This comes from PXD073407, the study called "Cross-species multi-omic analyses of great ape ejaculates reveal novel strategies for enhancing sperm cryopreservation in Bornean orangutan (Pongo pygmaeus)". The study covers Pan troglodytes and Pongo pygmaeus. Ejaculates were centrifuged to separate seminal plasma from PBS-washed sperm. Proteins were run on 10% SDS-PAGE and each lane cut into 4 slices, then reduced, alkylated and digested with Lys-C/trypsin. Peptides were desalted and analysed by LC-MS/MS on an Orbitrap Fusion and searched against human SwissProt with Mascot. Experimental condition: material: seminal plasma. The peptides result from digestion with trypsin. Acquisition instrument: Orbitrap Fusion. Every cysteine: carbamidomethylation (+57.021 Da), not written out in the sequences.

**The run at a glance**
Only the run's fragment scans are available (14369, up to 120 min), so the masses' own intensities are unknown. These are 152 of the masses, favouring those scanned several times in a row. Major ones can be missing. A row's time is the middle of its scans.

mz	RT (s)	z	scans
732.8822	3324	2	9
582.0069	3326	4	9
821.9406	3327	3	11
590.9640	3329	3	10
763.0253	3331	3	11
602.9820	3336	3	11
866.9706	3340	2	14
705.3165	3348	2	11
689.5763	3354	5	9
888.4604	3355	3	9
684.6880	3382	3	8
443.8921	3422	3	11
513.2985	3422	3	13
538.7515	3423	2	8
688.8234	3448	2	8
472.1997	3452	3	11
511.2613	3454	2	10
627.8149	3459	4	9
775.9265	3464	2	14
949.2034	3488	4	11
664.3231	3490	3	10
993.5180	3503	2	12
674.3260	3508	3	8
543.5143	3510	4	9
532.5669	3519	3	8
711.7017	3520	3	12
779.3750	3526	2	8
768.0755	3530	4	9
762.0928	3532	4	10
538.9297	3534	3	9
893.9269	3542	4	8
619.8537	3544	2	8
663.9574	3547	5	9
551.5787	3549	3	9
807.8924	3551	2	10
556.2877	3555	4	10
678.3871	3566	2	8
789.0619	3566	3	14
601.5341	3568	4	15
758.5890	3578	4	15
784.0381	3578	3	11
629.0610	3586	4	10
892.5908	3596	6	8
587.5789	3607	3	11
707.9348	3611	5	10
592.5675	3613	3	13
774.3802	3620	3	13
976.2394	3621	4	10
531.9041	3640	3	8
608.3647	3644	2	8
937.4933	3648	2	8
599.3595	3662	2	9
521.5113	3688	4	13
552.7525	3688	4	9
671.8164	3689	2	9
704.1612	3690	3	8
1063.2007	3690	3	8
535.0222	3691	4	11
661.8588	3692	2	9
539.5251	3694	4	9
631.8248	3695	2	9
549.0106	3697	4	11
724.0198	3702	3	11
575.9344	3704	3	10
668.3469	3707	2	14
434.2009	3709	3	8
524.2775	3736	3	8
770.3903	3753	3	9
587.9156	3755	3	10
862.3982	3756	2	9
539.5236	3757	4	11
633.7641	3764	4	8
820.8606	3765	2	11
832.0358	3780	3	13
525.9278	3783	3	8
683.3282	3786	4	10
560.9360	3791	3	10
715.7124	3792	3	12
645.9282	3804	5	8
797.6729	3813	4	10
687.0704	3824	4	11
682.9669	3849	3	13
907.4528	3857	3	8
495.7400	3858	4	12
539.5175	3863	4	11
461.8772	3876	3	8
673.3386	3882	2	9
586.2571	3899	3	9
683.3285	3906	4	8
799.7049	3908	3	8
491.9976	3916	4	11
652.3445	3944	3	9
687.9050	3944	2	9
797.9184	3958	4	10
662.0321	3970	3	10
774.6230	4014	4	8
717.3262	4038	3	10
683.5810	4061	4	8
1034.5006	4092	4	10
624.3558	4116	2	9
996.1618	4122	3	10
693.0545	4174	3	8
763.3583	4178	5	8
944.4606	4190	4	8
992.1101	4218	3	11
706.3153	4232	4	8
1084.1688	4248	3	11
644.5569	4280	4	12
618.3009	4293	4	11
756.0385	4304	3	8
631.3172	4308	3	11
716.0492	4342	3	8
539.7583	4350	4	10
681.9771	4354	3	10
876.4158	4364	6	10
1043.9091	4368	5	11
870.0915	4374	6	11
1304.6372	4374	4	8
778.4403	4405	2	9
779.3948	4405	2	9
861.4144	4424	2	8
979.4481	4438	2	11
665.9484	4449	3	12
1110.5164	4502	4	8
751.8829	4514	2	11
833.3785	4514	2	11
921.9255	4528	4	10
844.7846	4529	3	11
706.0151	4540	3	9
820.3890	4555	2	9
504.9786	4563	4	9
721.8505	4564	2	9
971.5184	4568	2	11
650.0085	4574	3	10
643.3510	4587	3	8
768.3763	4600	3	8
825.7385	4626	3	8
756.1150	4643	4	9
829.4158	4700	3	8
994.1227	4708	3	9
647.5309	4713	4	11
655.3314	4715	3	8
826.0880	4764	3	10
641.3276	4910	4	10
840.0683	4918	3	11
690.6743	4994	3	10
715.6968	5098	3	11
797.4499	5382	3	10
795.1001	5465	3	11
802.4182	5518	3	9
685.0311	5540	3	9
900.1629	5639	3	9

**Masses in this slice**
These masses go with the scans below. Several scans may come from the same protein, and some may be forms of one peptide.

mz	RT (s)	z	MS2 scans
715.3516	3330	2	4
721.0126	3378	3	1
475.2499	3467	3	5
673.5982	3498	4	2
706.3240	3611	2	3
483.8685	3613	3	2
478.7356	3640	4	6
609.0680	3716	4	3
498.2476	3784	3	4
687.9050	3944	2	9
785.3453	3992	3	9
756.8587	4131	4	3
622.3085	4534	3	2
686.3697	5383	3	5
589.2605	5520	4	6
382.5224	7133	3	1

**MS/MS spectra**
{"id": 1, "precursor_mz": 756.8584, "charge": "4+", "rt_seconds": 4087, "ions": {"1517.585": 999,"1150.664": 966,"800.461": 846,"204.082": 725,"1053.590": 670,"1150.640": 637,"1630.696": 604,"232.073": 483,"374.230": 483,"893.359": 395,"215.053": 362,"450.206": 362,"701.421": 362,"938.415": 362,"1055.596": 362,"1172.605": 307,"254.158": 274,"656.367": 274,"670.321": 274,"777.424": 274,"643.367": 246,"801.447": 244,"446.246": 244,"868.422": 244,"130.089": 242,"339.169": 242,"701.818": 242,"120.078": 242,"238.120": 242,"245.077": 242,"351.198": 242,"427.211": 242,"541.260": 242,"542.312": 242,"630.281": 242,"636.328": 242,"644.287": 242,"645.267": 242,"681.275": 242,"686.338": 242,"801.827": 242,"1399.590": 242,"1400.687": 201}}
Proposed sequence: ACPSHQPDISSGLELPFPPGVPTLDNIK with a calcium ion in place of two protons (+37.947 Da); the site is not settled - 0.40
From: Extracellular matrix protein 1 (CK820_G0046953, A0A2J8JJ71), if the peptide is right
Fragment matches: Imm-F at 120.078, a2 at 204.082, b2 at 232.073, internal PSHQ at 450.206, internal PTLDN at 541.260, b6 at 681.275, y7 at 800.461, b8 at 893.359, y10 at 1053.590, y11 at 1150.640, y22 2+ at 1172.605, b14 at 1517.585, b15 at 1630.696

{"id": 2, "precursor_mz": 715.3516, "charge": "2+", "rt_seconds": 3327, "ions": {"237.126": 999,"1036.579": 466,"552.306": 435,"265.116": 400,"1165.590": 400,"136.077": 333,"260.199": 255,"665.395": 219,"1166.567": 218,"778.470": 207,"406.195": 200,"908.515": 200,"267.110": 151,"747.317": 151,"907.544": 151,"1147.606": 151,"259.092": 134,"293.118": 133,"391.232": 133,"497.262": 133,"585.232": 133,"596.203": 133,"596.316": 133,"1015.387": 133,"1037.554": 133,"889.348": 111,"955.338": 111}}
Proposed sequence: TYEEELLYEIK - 0.99
From: ADAM metallopeptidase domain 7 (ADAM7, A0A2I3TRM0)
Fragment matches: Imm-Y at 136.077, a2 at 237.126, internal EE at 259.092, y2 at 260.199, b2 at 265.116, internal LYE at 406.195, y4 at 552.306, y5 at 665.395, b6-H2O at 747.317, y6 at 778.470, y9-H2O at 1147.606, y9 at 1165.590

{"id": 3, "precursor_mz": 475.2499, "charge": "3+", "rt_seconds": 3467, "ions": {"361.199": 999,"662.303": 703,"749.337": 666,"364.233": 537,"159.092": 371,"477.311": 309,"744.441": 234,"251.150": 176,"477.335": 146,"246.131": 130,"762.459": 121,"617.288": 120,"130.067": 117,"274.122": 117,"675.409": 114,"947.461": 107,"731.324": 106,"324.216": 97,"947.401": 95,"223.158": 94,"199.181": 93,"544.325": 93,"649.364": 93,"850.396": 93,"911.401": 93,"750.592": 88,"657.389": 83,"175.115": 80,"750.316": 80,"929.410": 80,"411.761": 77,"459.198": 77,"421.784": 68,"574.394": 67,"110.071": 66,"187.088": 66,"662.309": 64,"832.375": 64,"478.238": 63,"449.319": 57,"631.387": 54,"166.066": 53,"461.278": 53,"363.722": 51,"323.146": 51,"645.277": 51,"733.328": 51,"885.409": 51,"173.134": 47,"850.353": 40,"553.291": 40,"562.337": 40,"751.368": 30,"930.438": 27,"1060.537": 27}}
Proposed sequence: LLHLPTSWDWR - 0.99
From: Dipeptidyl peptidase 1 (CTSC, H2Q4I9)
Fragment matches: Imm-H at 110.071, Imm-W at 159.092, a2 at 199.181, internal LH at 251.150, y4-NH3 2+ at 323.146, y2 at 361.199, b3 at 364.233, y3-NH3 at 459.198, b4 at 477.311, y4-NH3 at 645.277, y4 at 662.303, b6 at 675.409, y5-H2O at 731.324, b7-H2O at 744.441, y5 at 749.337, b7 at 762.459, y6-H2O at 832.375, y6 at 850.396, y7-H2O at 929.410, y8 at 1060.537

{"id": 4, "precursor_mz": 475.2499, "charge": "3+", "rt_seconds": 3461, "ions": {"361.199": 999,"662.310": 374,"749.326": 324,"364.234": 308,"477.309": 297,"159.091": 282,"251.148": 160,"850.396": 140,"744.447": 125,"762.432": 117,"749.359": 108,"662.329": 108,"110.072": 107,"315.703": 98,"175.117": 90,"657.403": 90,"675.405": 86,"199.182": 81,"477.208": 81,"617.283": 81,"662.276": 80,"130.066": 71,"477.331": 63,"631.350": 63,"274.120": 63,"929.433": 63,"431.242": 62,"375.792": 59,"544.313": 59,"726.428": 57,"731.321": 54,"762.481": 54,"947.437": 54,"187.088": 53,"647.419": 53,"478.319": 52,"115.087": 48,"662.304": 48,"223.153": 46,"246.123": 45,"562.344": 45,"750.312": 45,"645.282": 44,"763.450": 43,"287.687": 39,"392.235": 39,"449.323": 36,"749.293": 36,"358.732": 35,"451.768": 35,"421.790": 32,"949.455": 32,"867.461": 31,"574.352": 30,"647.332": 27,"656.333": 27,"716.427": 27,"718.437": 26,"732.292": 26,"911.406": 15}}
Same precursor as scan 3 and at about the same time. The peaks in common include scan 3's b3, b4, y2, y4, y5 and y6.
Proposed sequence: LLHLPTSWDWR - 0.99
From: Dipeptidyl peptidase 1 (CTSC, H2Q4I9)
Fragment matches: Imm-H at 110.072, Imm-W at 159.091, y1 at 175.117, a2 at 199.182, internal LH-CO at 223.153, internal SW-CO at 246.123, internal LH at 251.148, internal SW at 274.120, b5 2+ at 287.687, y2 at 361.199, b3 at 364.234, a4 at 449.323, b4 at 477.309, y4-NH3 at 645.282, y10-NH3 2+ at 647.332, b6-H2O at 657.403, y4 at 662.304, y5-H2O at 731.321, b7-H2O at 744.447, y5 at 749.326, y6 at 850.396, y7-H2O at 929.433, y7 at 947.437

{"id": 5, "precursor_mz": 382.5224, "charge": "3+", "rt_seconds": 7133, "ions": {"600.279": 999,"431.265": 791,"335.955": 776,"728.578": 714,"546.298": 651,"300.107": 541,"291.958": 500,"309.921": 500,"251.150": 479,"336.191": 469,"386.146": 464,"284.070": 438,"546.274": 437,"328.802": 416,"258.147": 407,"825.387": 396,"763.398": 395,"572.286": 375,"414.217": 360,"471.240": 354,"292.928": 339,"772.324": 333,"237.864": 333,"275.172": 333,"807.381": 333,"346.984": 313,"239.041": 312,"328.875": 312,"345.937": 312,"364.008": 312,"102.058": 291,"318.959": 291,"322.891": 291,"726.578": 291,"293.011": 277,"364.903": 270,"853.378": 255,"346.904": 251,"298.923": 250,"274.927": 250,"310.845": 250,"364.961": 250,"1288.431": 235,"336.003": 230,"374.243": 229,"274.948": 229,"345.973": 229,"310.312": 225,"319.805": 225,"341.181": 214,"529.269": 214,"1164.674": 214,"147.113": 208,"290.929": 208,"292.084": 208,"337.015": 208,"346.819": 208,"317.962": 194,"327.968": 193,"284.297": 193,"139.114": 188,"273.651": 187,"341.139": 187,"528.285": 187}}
Proposed sequence: LHYGEN[+0.9840]GVQK - 0.98
From: Semenogelin I isoform a preproprotein (SEMG1, A4K2P2)
Fragment matches: y1 at 147.113, b2 at 251.150, y2-NH3 at 258.147, y5 2+ at 273.651, y2 at 275.172, y3 at 374.243, b3 at 414.217, y4 at 431.265, b4 at 471.240, y5-NH3 at 529.269, y5 at 546.298, a5 at 572.286, b5 at 600.279, b7 at 772.324, b8-H2O at 853.378

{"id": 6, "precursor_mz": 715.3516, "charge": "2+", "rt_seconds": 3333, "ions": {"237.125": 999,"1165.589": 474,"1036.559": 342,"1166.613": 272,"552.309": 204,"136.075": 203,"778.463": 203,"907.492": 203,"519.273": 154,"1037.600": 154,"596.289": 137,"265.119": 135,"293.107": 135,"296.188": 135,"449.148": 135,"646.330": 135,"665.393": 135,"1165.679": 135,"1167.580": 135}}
The same precursor as scan 2 and at about the same time. Recurring here: that scan's b2, y4, y5, y6 and y9.
Proposed sequence: TYEEELLYEIK - 0.99
From: ADAM metallopeptidase domain 7 (ADAM7, A0A2I3TRM0)
Fragment matches: Imm-Y at 136.075, a2 at 237.125, b2 at 265.119, y4 at 552.309, y5 at 665.393, y6 at 778.463, y8 at 1036.559, y9 at 1165.589

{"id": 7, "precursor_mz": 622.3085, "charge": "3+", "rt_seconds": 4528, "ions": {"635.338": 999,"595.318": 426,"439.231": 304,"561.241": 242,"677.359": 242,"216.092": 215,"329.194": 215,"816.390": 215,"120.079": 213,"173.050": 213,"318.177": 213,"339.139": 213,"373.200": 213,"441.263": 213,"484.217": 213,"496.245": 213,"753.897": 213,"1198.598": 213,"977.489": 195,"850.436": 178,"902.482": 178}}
Proposed sequence: KYFIDFVARETTCSK - 0.30
From: Kininogen 1 (KNG1, A0A2I3RL12), if the peptide is right
Fragment matches: Imm-F at 120.079, b3 at 439.231, b10 2+ at 635.338, b13 2+ at 816.390, y10 at 1198.598

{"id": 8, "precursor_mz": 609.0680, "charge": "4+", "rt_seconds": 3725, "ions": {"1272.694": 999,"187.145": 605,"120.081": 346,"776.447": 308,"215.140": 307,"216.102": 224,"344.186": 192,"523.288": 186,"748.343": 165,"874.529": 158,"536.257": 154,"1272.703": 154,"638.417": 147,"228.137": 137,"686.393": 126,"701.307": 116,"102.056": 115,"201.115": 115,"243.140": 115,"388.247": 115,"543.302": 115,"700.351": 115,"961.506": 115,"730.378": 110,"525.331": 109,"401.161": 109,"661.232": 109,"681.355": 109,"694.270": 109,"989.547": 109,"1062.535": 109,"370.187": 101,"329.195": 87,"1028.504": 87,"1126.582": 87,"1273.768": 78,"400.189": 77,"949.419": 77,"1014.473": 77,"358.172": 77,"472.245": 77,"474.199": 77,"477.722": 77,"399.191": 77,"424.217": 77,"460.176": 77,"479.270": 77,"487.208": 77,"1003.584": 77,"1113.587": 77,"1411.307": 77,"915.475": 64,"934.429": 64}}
Proposed sequence: TLELGADFSQVPSVDHVLHQLK - 0.90
From: PROM2 isoform 1 (PROM2, A0A6D2WRR6)
Fragment matches: Imm-E at 102.056, Imm-F at 120.081, a2 at 187.145, b2 at 215.140, b3 at 344.186, internal PSVD at 399.191, y12 2+ at 686.393, b7 at 700.351, y7 at 874.529, y8 at 989.547, y11 at 1272.703

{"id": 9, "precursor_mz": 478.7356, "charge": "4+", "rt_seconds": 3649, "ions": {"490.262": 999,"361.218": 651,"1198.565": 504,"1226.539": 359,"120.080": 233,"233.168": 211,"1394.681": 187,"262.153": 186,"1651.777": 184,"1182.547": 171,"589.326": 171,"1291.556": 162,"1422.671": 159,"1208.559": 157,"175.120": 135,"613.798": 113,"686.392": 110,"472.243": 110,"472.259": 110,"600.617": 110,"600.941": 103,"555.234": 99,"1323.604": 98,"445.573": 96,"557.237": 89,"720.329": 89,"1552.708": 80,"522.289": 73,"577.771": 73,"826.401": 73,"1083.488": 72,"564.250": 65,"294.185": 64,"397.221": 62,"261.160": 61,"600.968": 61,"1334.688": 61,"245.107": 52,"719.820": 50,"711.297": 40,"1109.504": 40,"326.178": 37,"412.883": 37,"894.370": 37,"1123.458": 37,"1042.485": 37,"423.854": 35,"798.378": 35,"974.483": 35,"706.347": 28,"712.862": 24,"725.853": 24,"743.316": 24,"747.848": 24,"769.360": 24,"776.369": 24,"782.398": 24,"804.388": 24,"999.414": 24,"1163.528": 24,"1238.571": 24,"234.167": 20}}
Proposed sequence: LFDSDPITVTVPVEVSR and a calcium ion in place of two protons (+37.947 Da), position not fixed by the fragments - 0.40
From: Clusterin (CLU, A0A6D2WXD2), if the peptide is right
Fragment matches: Imm-F at 120.080, y1 at 175.120, a2 at 233.168, b2 at 261.160, y2 at 262.153, y3 at 361.218, y4-H2O at 472.259, y4 at 490.262, y5 at 589.326, y6 at 686.392, y15 2+ at 826.401, b10-H2O at 1109.504, a11 at 1198.565, b11-H2O at 1208.559, b11 at 1226.539, b12 at 1323.604, a13 at 1394.681, b13 at 1422.671, y15 at 1651.777

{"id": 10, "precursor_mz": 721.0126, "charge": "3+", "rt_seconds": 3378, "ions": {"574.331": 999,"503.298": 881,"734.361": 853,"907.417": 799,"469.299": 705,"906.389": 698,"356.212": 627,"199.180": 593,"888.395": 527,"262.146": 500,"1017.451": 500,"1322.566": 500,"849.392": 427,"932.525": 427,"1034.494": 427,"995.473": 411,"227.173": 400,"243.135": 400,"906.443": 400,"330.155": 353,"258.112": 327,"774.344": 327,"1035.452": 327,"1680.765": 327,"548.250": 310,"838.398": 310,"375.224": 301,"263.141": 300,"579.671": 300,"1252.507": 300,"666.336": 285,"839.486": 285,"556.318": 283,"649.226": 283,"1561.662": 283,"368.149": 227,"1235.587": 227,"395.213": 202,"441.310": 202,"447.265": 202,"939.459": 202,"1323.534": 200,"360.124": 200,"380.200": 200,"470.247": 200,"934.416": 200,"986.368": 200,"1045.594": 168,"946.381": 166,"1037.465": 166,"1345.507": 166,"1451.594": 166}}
Proposed sequence: LLELLQEAGCQGDCAGALSR - 0.99
From: PROM2 isoform 1 (PROM2, A0A6D2WRR6)
Fragment matches: a2 at 199.180, b2 at 227.173, internal LE at 243.135, y2 at 262.146, b3 at 356.212, a4 at 441.310, b4 at 469.299, y5 at 503.298, y6-H2O at 556.318, y6 at 574.331, y7 at 734.361, b7 at 839.486, y8 at 849.392, y9-H2O at 888.395, y10-NH3 at 1017.451, y13 at 1322.566, y14 at 1451.594, y15-H2O at 1561.662

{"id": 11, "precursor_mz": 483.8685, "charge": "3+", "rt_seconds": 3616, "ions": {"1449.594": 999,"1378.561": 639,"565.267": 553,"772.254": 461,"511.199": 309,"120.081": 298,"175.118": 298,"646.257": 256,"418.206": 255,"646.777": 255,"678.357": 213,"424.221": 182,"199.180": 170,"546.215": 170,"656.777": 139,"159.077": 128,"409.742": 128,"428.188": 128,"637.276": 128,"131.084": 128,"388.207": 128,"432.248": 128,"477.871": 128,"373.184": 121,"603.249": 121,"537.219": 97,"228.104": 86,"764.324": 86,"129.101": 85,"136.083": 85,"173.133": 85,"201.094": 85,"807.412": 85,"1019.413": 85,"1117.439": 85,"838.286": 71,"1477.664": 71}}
Proposed sequence: ASSIMDELFQDR, carrying a calcium ion in place of two protons (+37.947 Da) at an undetermined site - 0.90
From: Clusterin (CLU, A0A6D2WXD2)
Fragment matches: Imm-F at 120.081, a2 at 131.084, b2 at 159.077, y1 at 175.118, y3-NH3 2+ at 201.094, y3 at 418.206, p-H2O 3+ at 477.871, y8 2+ at 546.215, y4 at 565.267, y10-H2O 2+ at 637.276, y10 2+ at 646.257, y5 at 678.357, b7 at 772.254, y6 at 807.412, y11 at 1378.561, p at 1449.594

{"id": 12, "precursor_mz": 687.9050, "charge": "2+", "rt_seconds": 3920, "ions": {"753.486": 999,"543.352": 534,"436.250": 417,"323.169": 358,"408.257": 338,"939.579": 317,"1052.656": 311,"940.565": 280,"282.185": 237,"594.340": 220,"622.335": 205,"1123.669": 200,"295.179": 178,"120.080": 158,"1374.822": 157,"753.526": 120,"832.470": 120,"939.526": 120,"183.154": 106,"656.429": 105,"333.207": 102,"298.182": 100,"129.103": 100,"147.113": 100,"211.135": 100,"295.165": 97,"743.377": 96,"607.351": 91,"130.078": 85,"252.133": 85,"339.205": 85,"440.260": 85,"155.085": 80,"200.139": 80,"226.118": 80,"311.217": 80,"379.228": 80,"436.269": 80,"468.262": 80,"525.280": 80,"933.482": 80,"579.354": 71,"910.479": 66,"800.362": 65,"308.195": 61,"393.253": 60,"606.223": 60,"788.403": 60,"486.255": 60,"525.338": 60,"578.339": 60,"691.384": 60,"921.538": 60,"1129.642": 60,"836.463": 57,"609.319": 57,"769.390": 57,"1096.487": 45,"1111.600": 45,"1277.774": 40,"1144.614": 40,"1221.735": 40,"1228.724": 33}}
Proposed sequence: PGPALWPLPLSVK - 0.99
From: Beta-hexosaminidase (HEXB, A0A2I3TDT0)
Fragment matches: y1-H2O at 129.103, y1 at 147.113, internal GPA at 226.118, b3 at 252.133, internal PLP at 308.195, b4 at 323.169, y3 at 333.207, a5 at 408.257, b5 at 436.250, internal PALW at 468.262, y5-H2O at 525.338, y5 at 543.352, a6 at 594.340, b6 at 622.335, y6 at 656.429, y7 at 753.486, b8 at 832.470, y8-H2O at 921.538, y8 at 939.579, y9 at 1052.656, y10 at 1123.669, b11 at 1129.642, b12 at 1228.724, y12 at 1277.774

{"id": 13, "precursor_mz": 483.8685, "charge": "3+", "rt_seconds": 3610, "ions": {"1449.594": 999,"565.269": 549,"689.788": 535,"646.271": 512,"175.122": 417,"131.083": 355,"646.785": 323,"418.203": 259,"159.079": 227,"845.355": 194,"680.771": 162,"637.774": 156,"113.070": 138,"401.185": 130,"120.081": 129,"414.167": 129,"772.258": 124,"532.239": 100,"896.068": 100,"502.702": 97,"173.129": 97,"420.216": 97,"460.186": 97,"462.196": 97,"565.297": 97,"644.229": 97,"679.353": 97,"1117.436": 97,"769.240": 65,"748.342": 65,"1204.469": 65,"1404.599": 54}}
The same precursor as scan 11 and at about the same time. A modification may sit on another residue here, which would move the fragments between the two sites. Recurring here: that scan's b2, b7, y1, y3, y4 and y10 2+.
Proposed sequence: ASSIMDELFQDR with a potassium ion in place of a proton (+37.956 Da) (unlocalised) - 0.90
From: Clusterin (CLU, A0A6D2WXD2)
Fragment matches: Imm-F at 120.081, a2 at 131.083, b2 at 159.079, y1 at 175.122, y3 at 418.203, y4 at 565.269, y10 2+ at 646.271, y11 2+ at 689.788, b7 at 772.258, y6 at 845.355

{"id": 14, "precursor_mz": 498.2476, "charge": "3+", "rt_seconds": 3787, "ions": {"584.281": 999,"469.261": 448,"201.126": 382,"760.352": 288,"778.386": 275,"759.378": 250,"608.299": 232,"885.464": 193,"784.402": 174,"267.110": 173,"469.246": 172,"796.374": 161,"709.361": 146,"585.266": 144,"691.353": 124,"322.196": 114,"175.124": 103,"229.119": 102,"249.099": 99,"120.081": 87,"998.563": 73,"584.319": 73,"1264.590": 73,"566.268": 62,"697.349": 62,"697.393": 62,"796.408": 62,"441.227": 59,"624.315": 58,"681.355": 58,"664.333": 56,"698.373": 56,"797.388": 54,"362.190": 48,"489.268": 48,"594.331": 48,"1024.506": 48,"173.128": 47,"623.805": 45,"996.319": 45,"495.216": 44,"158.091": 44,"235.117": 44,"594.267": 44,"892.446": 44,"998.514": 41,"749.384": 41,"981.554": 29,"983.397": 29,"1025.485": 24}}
Proposed sequence: DIEHLTSLDFFR - 0.99
From: Autotaxin (ENPP2, H2QWM6)
Fragment matches: Imm-F at 120.081, y1-NH3 at 158.091, a2 at 201.126, b2 at 229.119, internal EH-H2O at 249.099, internal EH at 267.110, y3 at 469.261, b4 at 495.216, y4-H2O at 566.268, y4 at 584.281, b5 at 608.299, y10-H2O 2+ at 623.805, y10-NH3 2+ at 624.315, a6 at 681.355, b6-H2O at 691.353, b6 at 709.361, b7-H2O at 778.386, y6 at 784.402, b7 at 796.374, y7 at 885.464, y8 at 998.514, b9 at 1024.506

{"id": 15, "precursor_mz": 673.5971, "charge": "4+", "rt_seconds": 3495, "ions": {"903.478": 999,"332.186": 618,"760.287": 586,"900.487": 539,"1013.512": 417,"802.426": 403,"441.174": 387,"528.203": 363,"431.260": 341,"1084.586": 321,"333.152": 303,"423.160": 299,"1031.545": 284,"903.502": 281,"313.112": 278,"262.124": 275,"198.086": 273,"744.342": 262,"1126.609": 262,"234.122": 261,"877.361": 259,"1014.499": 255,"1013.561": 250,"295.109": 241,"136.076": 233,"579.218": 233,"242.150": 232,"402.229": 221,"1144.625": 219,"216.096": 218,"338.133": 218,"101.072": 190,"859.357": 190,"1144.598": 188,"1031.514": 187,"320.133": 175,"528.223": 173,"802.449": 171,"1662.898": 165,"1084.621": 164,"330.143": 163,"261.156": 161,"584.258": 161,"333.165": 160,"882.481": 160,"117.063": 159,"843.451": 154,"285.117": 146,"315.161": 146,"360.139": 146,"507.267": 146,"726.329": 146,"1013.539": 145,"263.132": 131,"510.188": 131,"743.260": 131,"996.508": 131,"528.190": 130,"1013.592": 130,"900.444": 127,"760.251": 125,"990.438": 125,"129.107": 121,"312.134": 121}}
Proposed sequence: TPESLESLATSFSSPHYITLKPASK - 0.60
From: ADAM metallopeptidase domain 7 (ADAM7, A0A2I3TRM0), if the peptide is right
Fragment matches: Imm-Y at 136.076, y4 at 402.229, b7-H2O at 726.329, b7 at 744.342, y16 2+ at 882.481, y15 at 1662.898

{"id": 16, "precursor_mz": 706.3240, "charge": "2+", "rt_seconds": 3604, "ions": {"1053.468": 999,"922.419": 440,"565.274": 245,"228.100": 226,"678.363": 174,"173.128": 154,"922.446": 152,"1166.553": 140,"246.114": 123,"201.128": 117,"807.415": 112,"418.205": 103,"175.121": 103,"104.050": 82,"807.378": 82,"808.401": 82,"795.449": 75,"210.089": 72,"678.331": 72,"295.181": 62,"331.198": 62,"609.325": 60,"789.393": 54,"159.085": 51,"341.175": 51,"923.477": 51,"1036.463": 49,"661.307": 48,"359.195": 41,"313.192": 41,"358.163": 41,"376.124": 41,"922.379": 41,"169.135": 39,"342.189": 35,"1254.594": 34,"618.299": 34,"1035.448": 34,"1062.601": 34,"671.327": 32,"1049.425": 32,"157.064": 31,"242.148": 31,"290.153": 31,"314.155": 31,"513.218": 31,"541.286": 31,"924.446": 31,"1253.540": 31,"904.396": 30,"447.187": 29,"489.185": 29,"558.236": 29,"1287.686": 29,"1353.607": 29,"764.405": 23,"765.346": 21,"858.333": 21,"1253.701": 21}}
Against scan 11, this peptide measures about 37.95 Da lighter. Shared peaks include scan 11's y1, y3, y4, y5 and y6.
Proposed sequence: ASSIMDELFQDR - 0.99
From: Clusterin (CLU, A0A6D2WXD2)
Fragment matches: Imm-M at 104.050, y1 at 175.121, b3-H2O at 228.100, a4 at 331.198, internal DEL at 358.163, b4 at 359.195, y3 at 418.205, y4 at 565.274, y10-H2O 2+ at 618.299, y5 at 678.363, y6-H2O at 789.393, y6 at 807.415, y7 at 922.419, y8-H2O at 1035.448, y8 at 1053.468, y9 at 1166.553

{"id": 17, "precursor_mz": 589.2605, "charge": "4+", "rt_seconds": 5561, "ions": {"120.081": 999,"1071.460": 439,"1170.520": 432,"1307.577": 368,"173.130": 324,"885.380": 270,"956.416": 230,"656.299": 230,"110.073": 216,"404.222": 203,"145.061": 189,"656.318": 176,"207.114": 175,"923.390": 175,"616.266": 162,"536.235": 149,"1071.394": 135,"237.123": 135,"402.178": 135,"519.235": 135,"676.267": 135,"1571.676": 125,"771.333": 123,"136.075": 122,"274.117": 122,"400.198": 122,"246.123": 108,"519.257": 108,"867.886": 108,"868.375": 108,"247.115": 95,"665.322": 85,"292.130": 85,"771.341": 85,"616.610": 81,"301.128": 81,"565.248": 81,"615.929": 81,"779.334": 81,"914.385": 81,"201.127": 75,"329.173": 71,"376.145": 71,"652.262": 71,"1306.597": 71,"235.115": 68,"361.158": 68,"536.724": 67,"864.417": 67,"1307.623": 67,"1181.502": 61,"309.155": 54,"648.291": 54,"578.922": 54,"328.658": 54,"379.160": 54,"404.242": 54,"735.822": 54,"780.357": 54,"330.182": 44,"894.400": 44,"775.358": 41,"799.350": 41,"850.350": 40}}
Proposed sequence: GSFSIQYTYHVDANDHDQTR - 0.99
From: Semenogelin I isoform a preproprotein (SEMG1, A4K2P2)
Fragment matches: Imm-H at 110.073, Imm-F at 120.081, Imm-Y at 136.075, b2 at 145.061, b3-H2O at 274.117, b3 at 292.130, y5 2+ at 328.658, b4 at 379.160, internal YHV at 400.198, internal TYH at 402.178, y3 at 404.222, y4 at 519.257, y9 2+ at 536.235, y14 3+ at 578.922, y5 at 656.318, y12 2+ at 735.822, y6 at 771.341, y14 2+ at 867.886, y7 at 885.380, y15-NH3 2+ at 923.390, y8 at 956.416, y9 at 1071.460, y10 at 1170.520, y11 at 1307.577, y13 at 1571.676

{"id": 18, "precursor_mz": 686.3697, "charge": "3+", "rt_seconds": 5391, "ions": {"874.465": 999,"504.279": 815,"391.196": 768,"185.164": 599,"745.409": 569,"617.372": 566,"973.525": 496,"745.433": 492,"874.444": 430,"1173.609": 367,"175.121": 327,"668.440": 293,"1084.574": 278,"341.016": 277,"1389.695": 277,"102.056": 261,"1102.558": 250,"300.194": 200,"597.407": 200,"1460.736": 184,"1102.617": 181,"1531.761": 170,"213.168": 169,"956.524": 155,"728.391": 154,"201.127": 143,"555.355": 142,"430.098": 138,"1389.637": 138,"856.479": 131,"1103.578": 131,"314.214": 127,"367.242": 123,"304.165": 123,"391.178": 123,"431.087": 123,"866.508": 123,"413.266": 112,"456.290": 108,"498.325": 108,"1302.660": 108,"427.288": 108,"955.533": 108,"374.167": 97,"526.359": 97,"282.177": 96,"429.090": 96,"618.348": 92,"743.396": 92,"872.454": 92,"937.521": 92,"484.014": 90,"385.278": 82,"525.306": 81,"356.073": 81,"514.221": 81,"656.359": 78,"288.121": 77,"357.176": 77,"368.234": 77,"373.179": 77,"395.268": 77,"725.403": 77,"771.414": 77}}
Proposed sequence: IVSLLAASEAEVEQLLSER - 0.99
From: Legumain (LGMN, A0A6D2VX79)
Fragment matches: Imm-E at 102.056, y1 at 175.121, a2 at 185.164, b3-H2O at 282.177, internal ASE at 288.121, b3 at 300.194, y2 at 304.165, internal VEQ at 357.176, y3-H2O at 373.179, y3-NH3 at 374.167, y3 at 391.196, b4-H2O at 395.268, y4 at 504.279, b5 at 526.359, b6 at 597.407, y5 at 617.372, b7 at 668.440, y6-NH3 at 728.391, y6 at 745.409, b9-H2O at 866.508, y7 at 874.465, b10-H2O at 937.521, b10 at 955.533, y8 at 973.525, b11 at 1084.574, y9 at 1102.558, y10 at 1173.609, y11 at 1302.660, y12 at 1389.695, y13 at 1460.736, y14 at 1531.761

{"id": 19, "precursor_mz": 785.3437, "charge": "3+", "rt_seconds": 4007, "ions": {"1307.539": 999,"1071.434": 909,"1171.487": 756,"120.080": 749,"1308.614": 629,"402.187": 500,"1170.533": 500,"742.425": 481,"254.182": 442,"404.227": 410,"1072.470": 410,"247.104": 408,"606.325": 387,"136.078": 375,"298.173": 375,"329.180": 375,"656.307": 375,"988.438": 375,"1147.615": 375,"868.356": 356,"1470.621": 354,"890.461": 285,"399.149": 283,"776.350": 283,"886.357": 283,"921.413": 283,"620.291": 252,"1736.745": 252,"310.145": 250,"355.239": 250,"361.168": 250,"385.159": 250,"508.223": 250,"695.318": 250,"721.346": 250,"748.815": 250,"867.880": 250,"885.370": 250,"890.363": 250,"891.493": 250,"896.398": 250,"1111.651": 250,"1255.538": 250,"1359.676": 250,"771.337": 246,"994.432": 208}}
The same neutral mass as scan 17, at another charge, but 26 min earlier. The peaks in common include that scan's y3, y5, y6, y7, y10 and y14 2+.
Proposed sequence: GSFSIQYTYHVDANDHDQTR - 0.90
From: Semenogelin I isoform a preproprotein (SEMG1, A4K2P2)
Fragment matches: Imm-F at 120.080, Imm-Y at 136.078, internal SIQ at 329.180, y3 at 404.227, b6 at 620.291, y5 at 656.307, y6 at 771.337, y14 2+ at 867.880, y7-NH3 at 868.356, y7 at 885.370, y16 2+ at 988.438, y9 at 1071.434, y10 at 1170.533, y11 at 1307.539, y12 at 1470.621

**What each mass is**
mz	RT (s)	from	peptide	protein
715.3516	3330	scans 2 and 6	TYEEELLYEIK	ADAM7
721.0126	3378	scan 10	LLELLQEAGCQGDCAGALSR	PROM2
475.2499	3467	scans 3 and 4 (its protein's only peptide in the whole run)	LLHLPTSWDWR	CTSC (rests on one peptide)
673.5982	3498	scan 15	TPESLESLATSFSSPHYITLKPASK (uncertain)	ADAM7, if the peptide is right
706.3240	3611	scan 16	ASSIMDELFQDR	CLU
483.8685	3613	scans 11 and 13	ASSIMDELFQDR plus a calcium ion in place of two protons (+37.947 Da), site not determined	CLU
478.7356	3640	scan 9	LFDSDPITVTVPVEVSR + a calcium ion in place of two protons (+37.947 Da) (site open) (only a guess)	CLU, if the peptide is right
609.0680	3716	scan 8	TLELGADFSQVPSVDHVLHQLK	PROM2
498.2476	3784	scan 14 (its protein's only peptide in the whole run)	DIEHLTSLDFFR	ENPP2 (rests on one peptide)
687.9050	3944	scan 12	PGPALWPLPLSVK	HEXB
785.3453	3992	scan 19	GSFSIQYTYHVDANDHDQTR	SEMG1
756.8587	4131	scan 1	ACPSHQPDISSGLELPFPPGVPTLDNIK, carrying a calcium ion in place of two protons (+37.947 Da) at an undetermined site (only a guess)	Extracellular matrix protein 1 (A0A2J8JJ71), if the peptide is right
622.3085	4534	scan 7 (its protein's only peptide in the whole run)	KYFIDFVARETTCSK (only a guess)	KNG1, if the peptide is right (rests on one peptide)
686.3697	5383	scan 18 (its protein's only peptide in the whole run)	IVSLLAASEAEVEQLLSER	LGMN (rests on one peptide)
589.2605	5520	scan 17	GSFSIQYTYHVDANDHDQTR	SEMG1
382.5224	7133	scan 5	LHYGEN[+0.9840]GVQK	SEMG1

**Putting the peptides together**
- Scans 5, 17 and 19: 2 peptides of Semenogelin I isoform a preproprotein (SEMG1, A4K2P2). These scans cover residues 61-80 and 298-307 of its 702 residues.
- Scans 8 and 10: 2 peptides of PROM2 isoform 1 (PROM2, A0A6D2WRR6). These scans cover residues 294-313 and 316-337 of its 834 residues.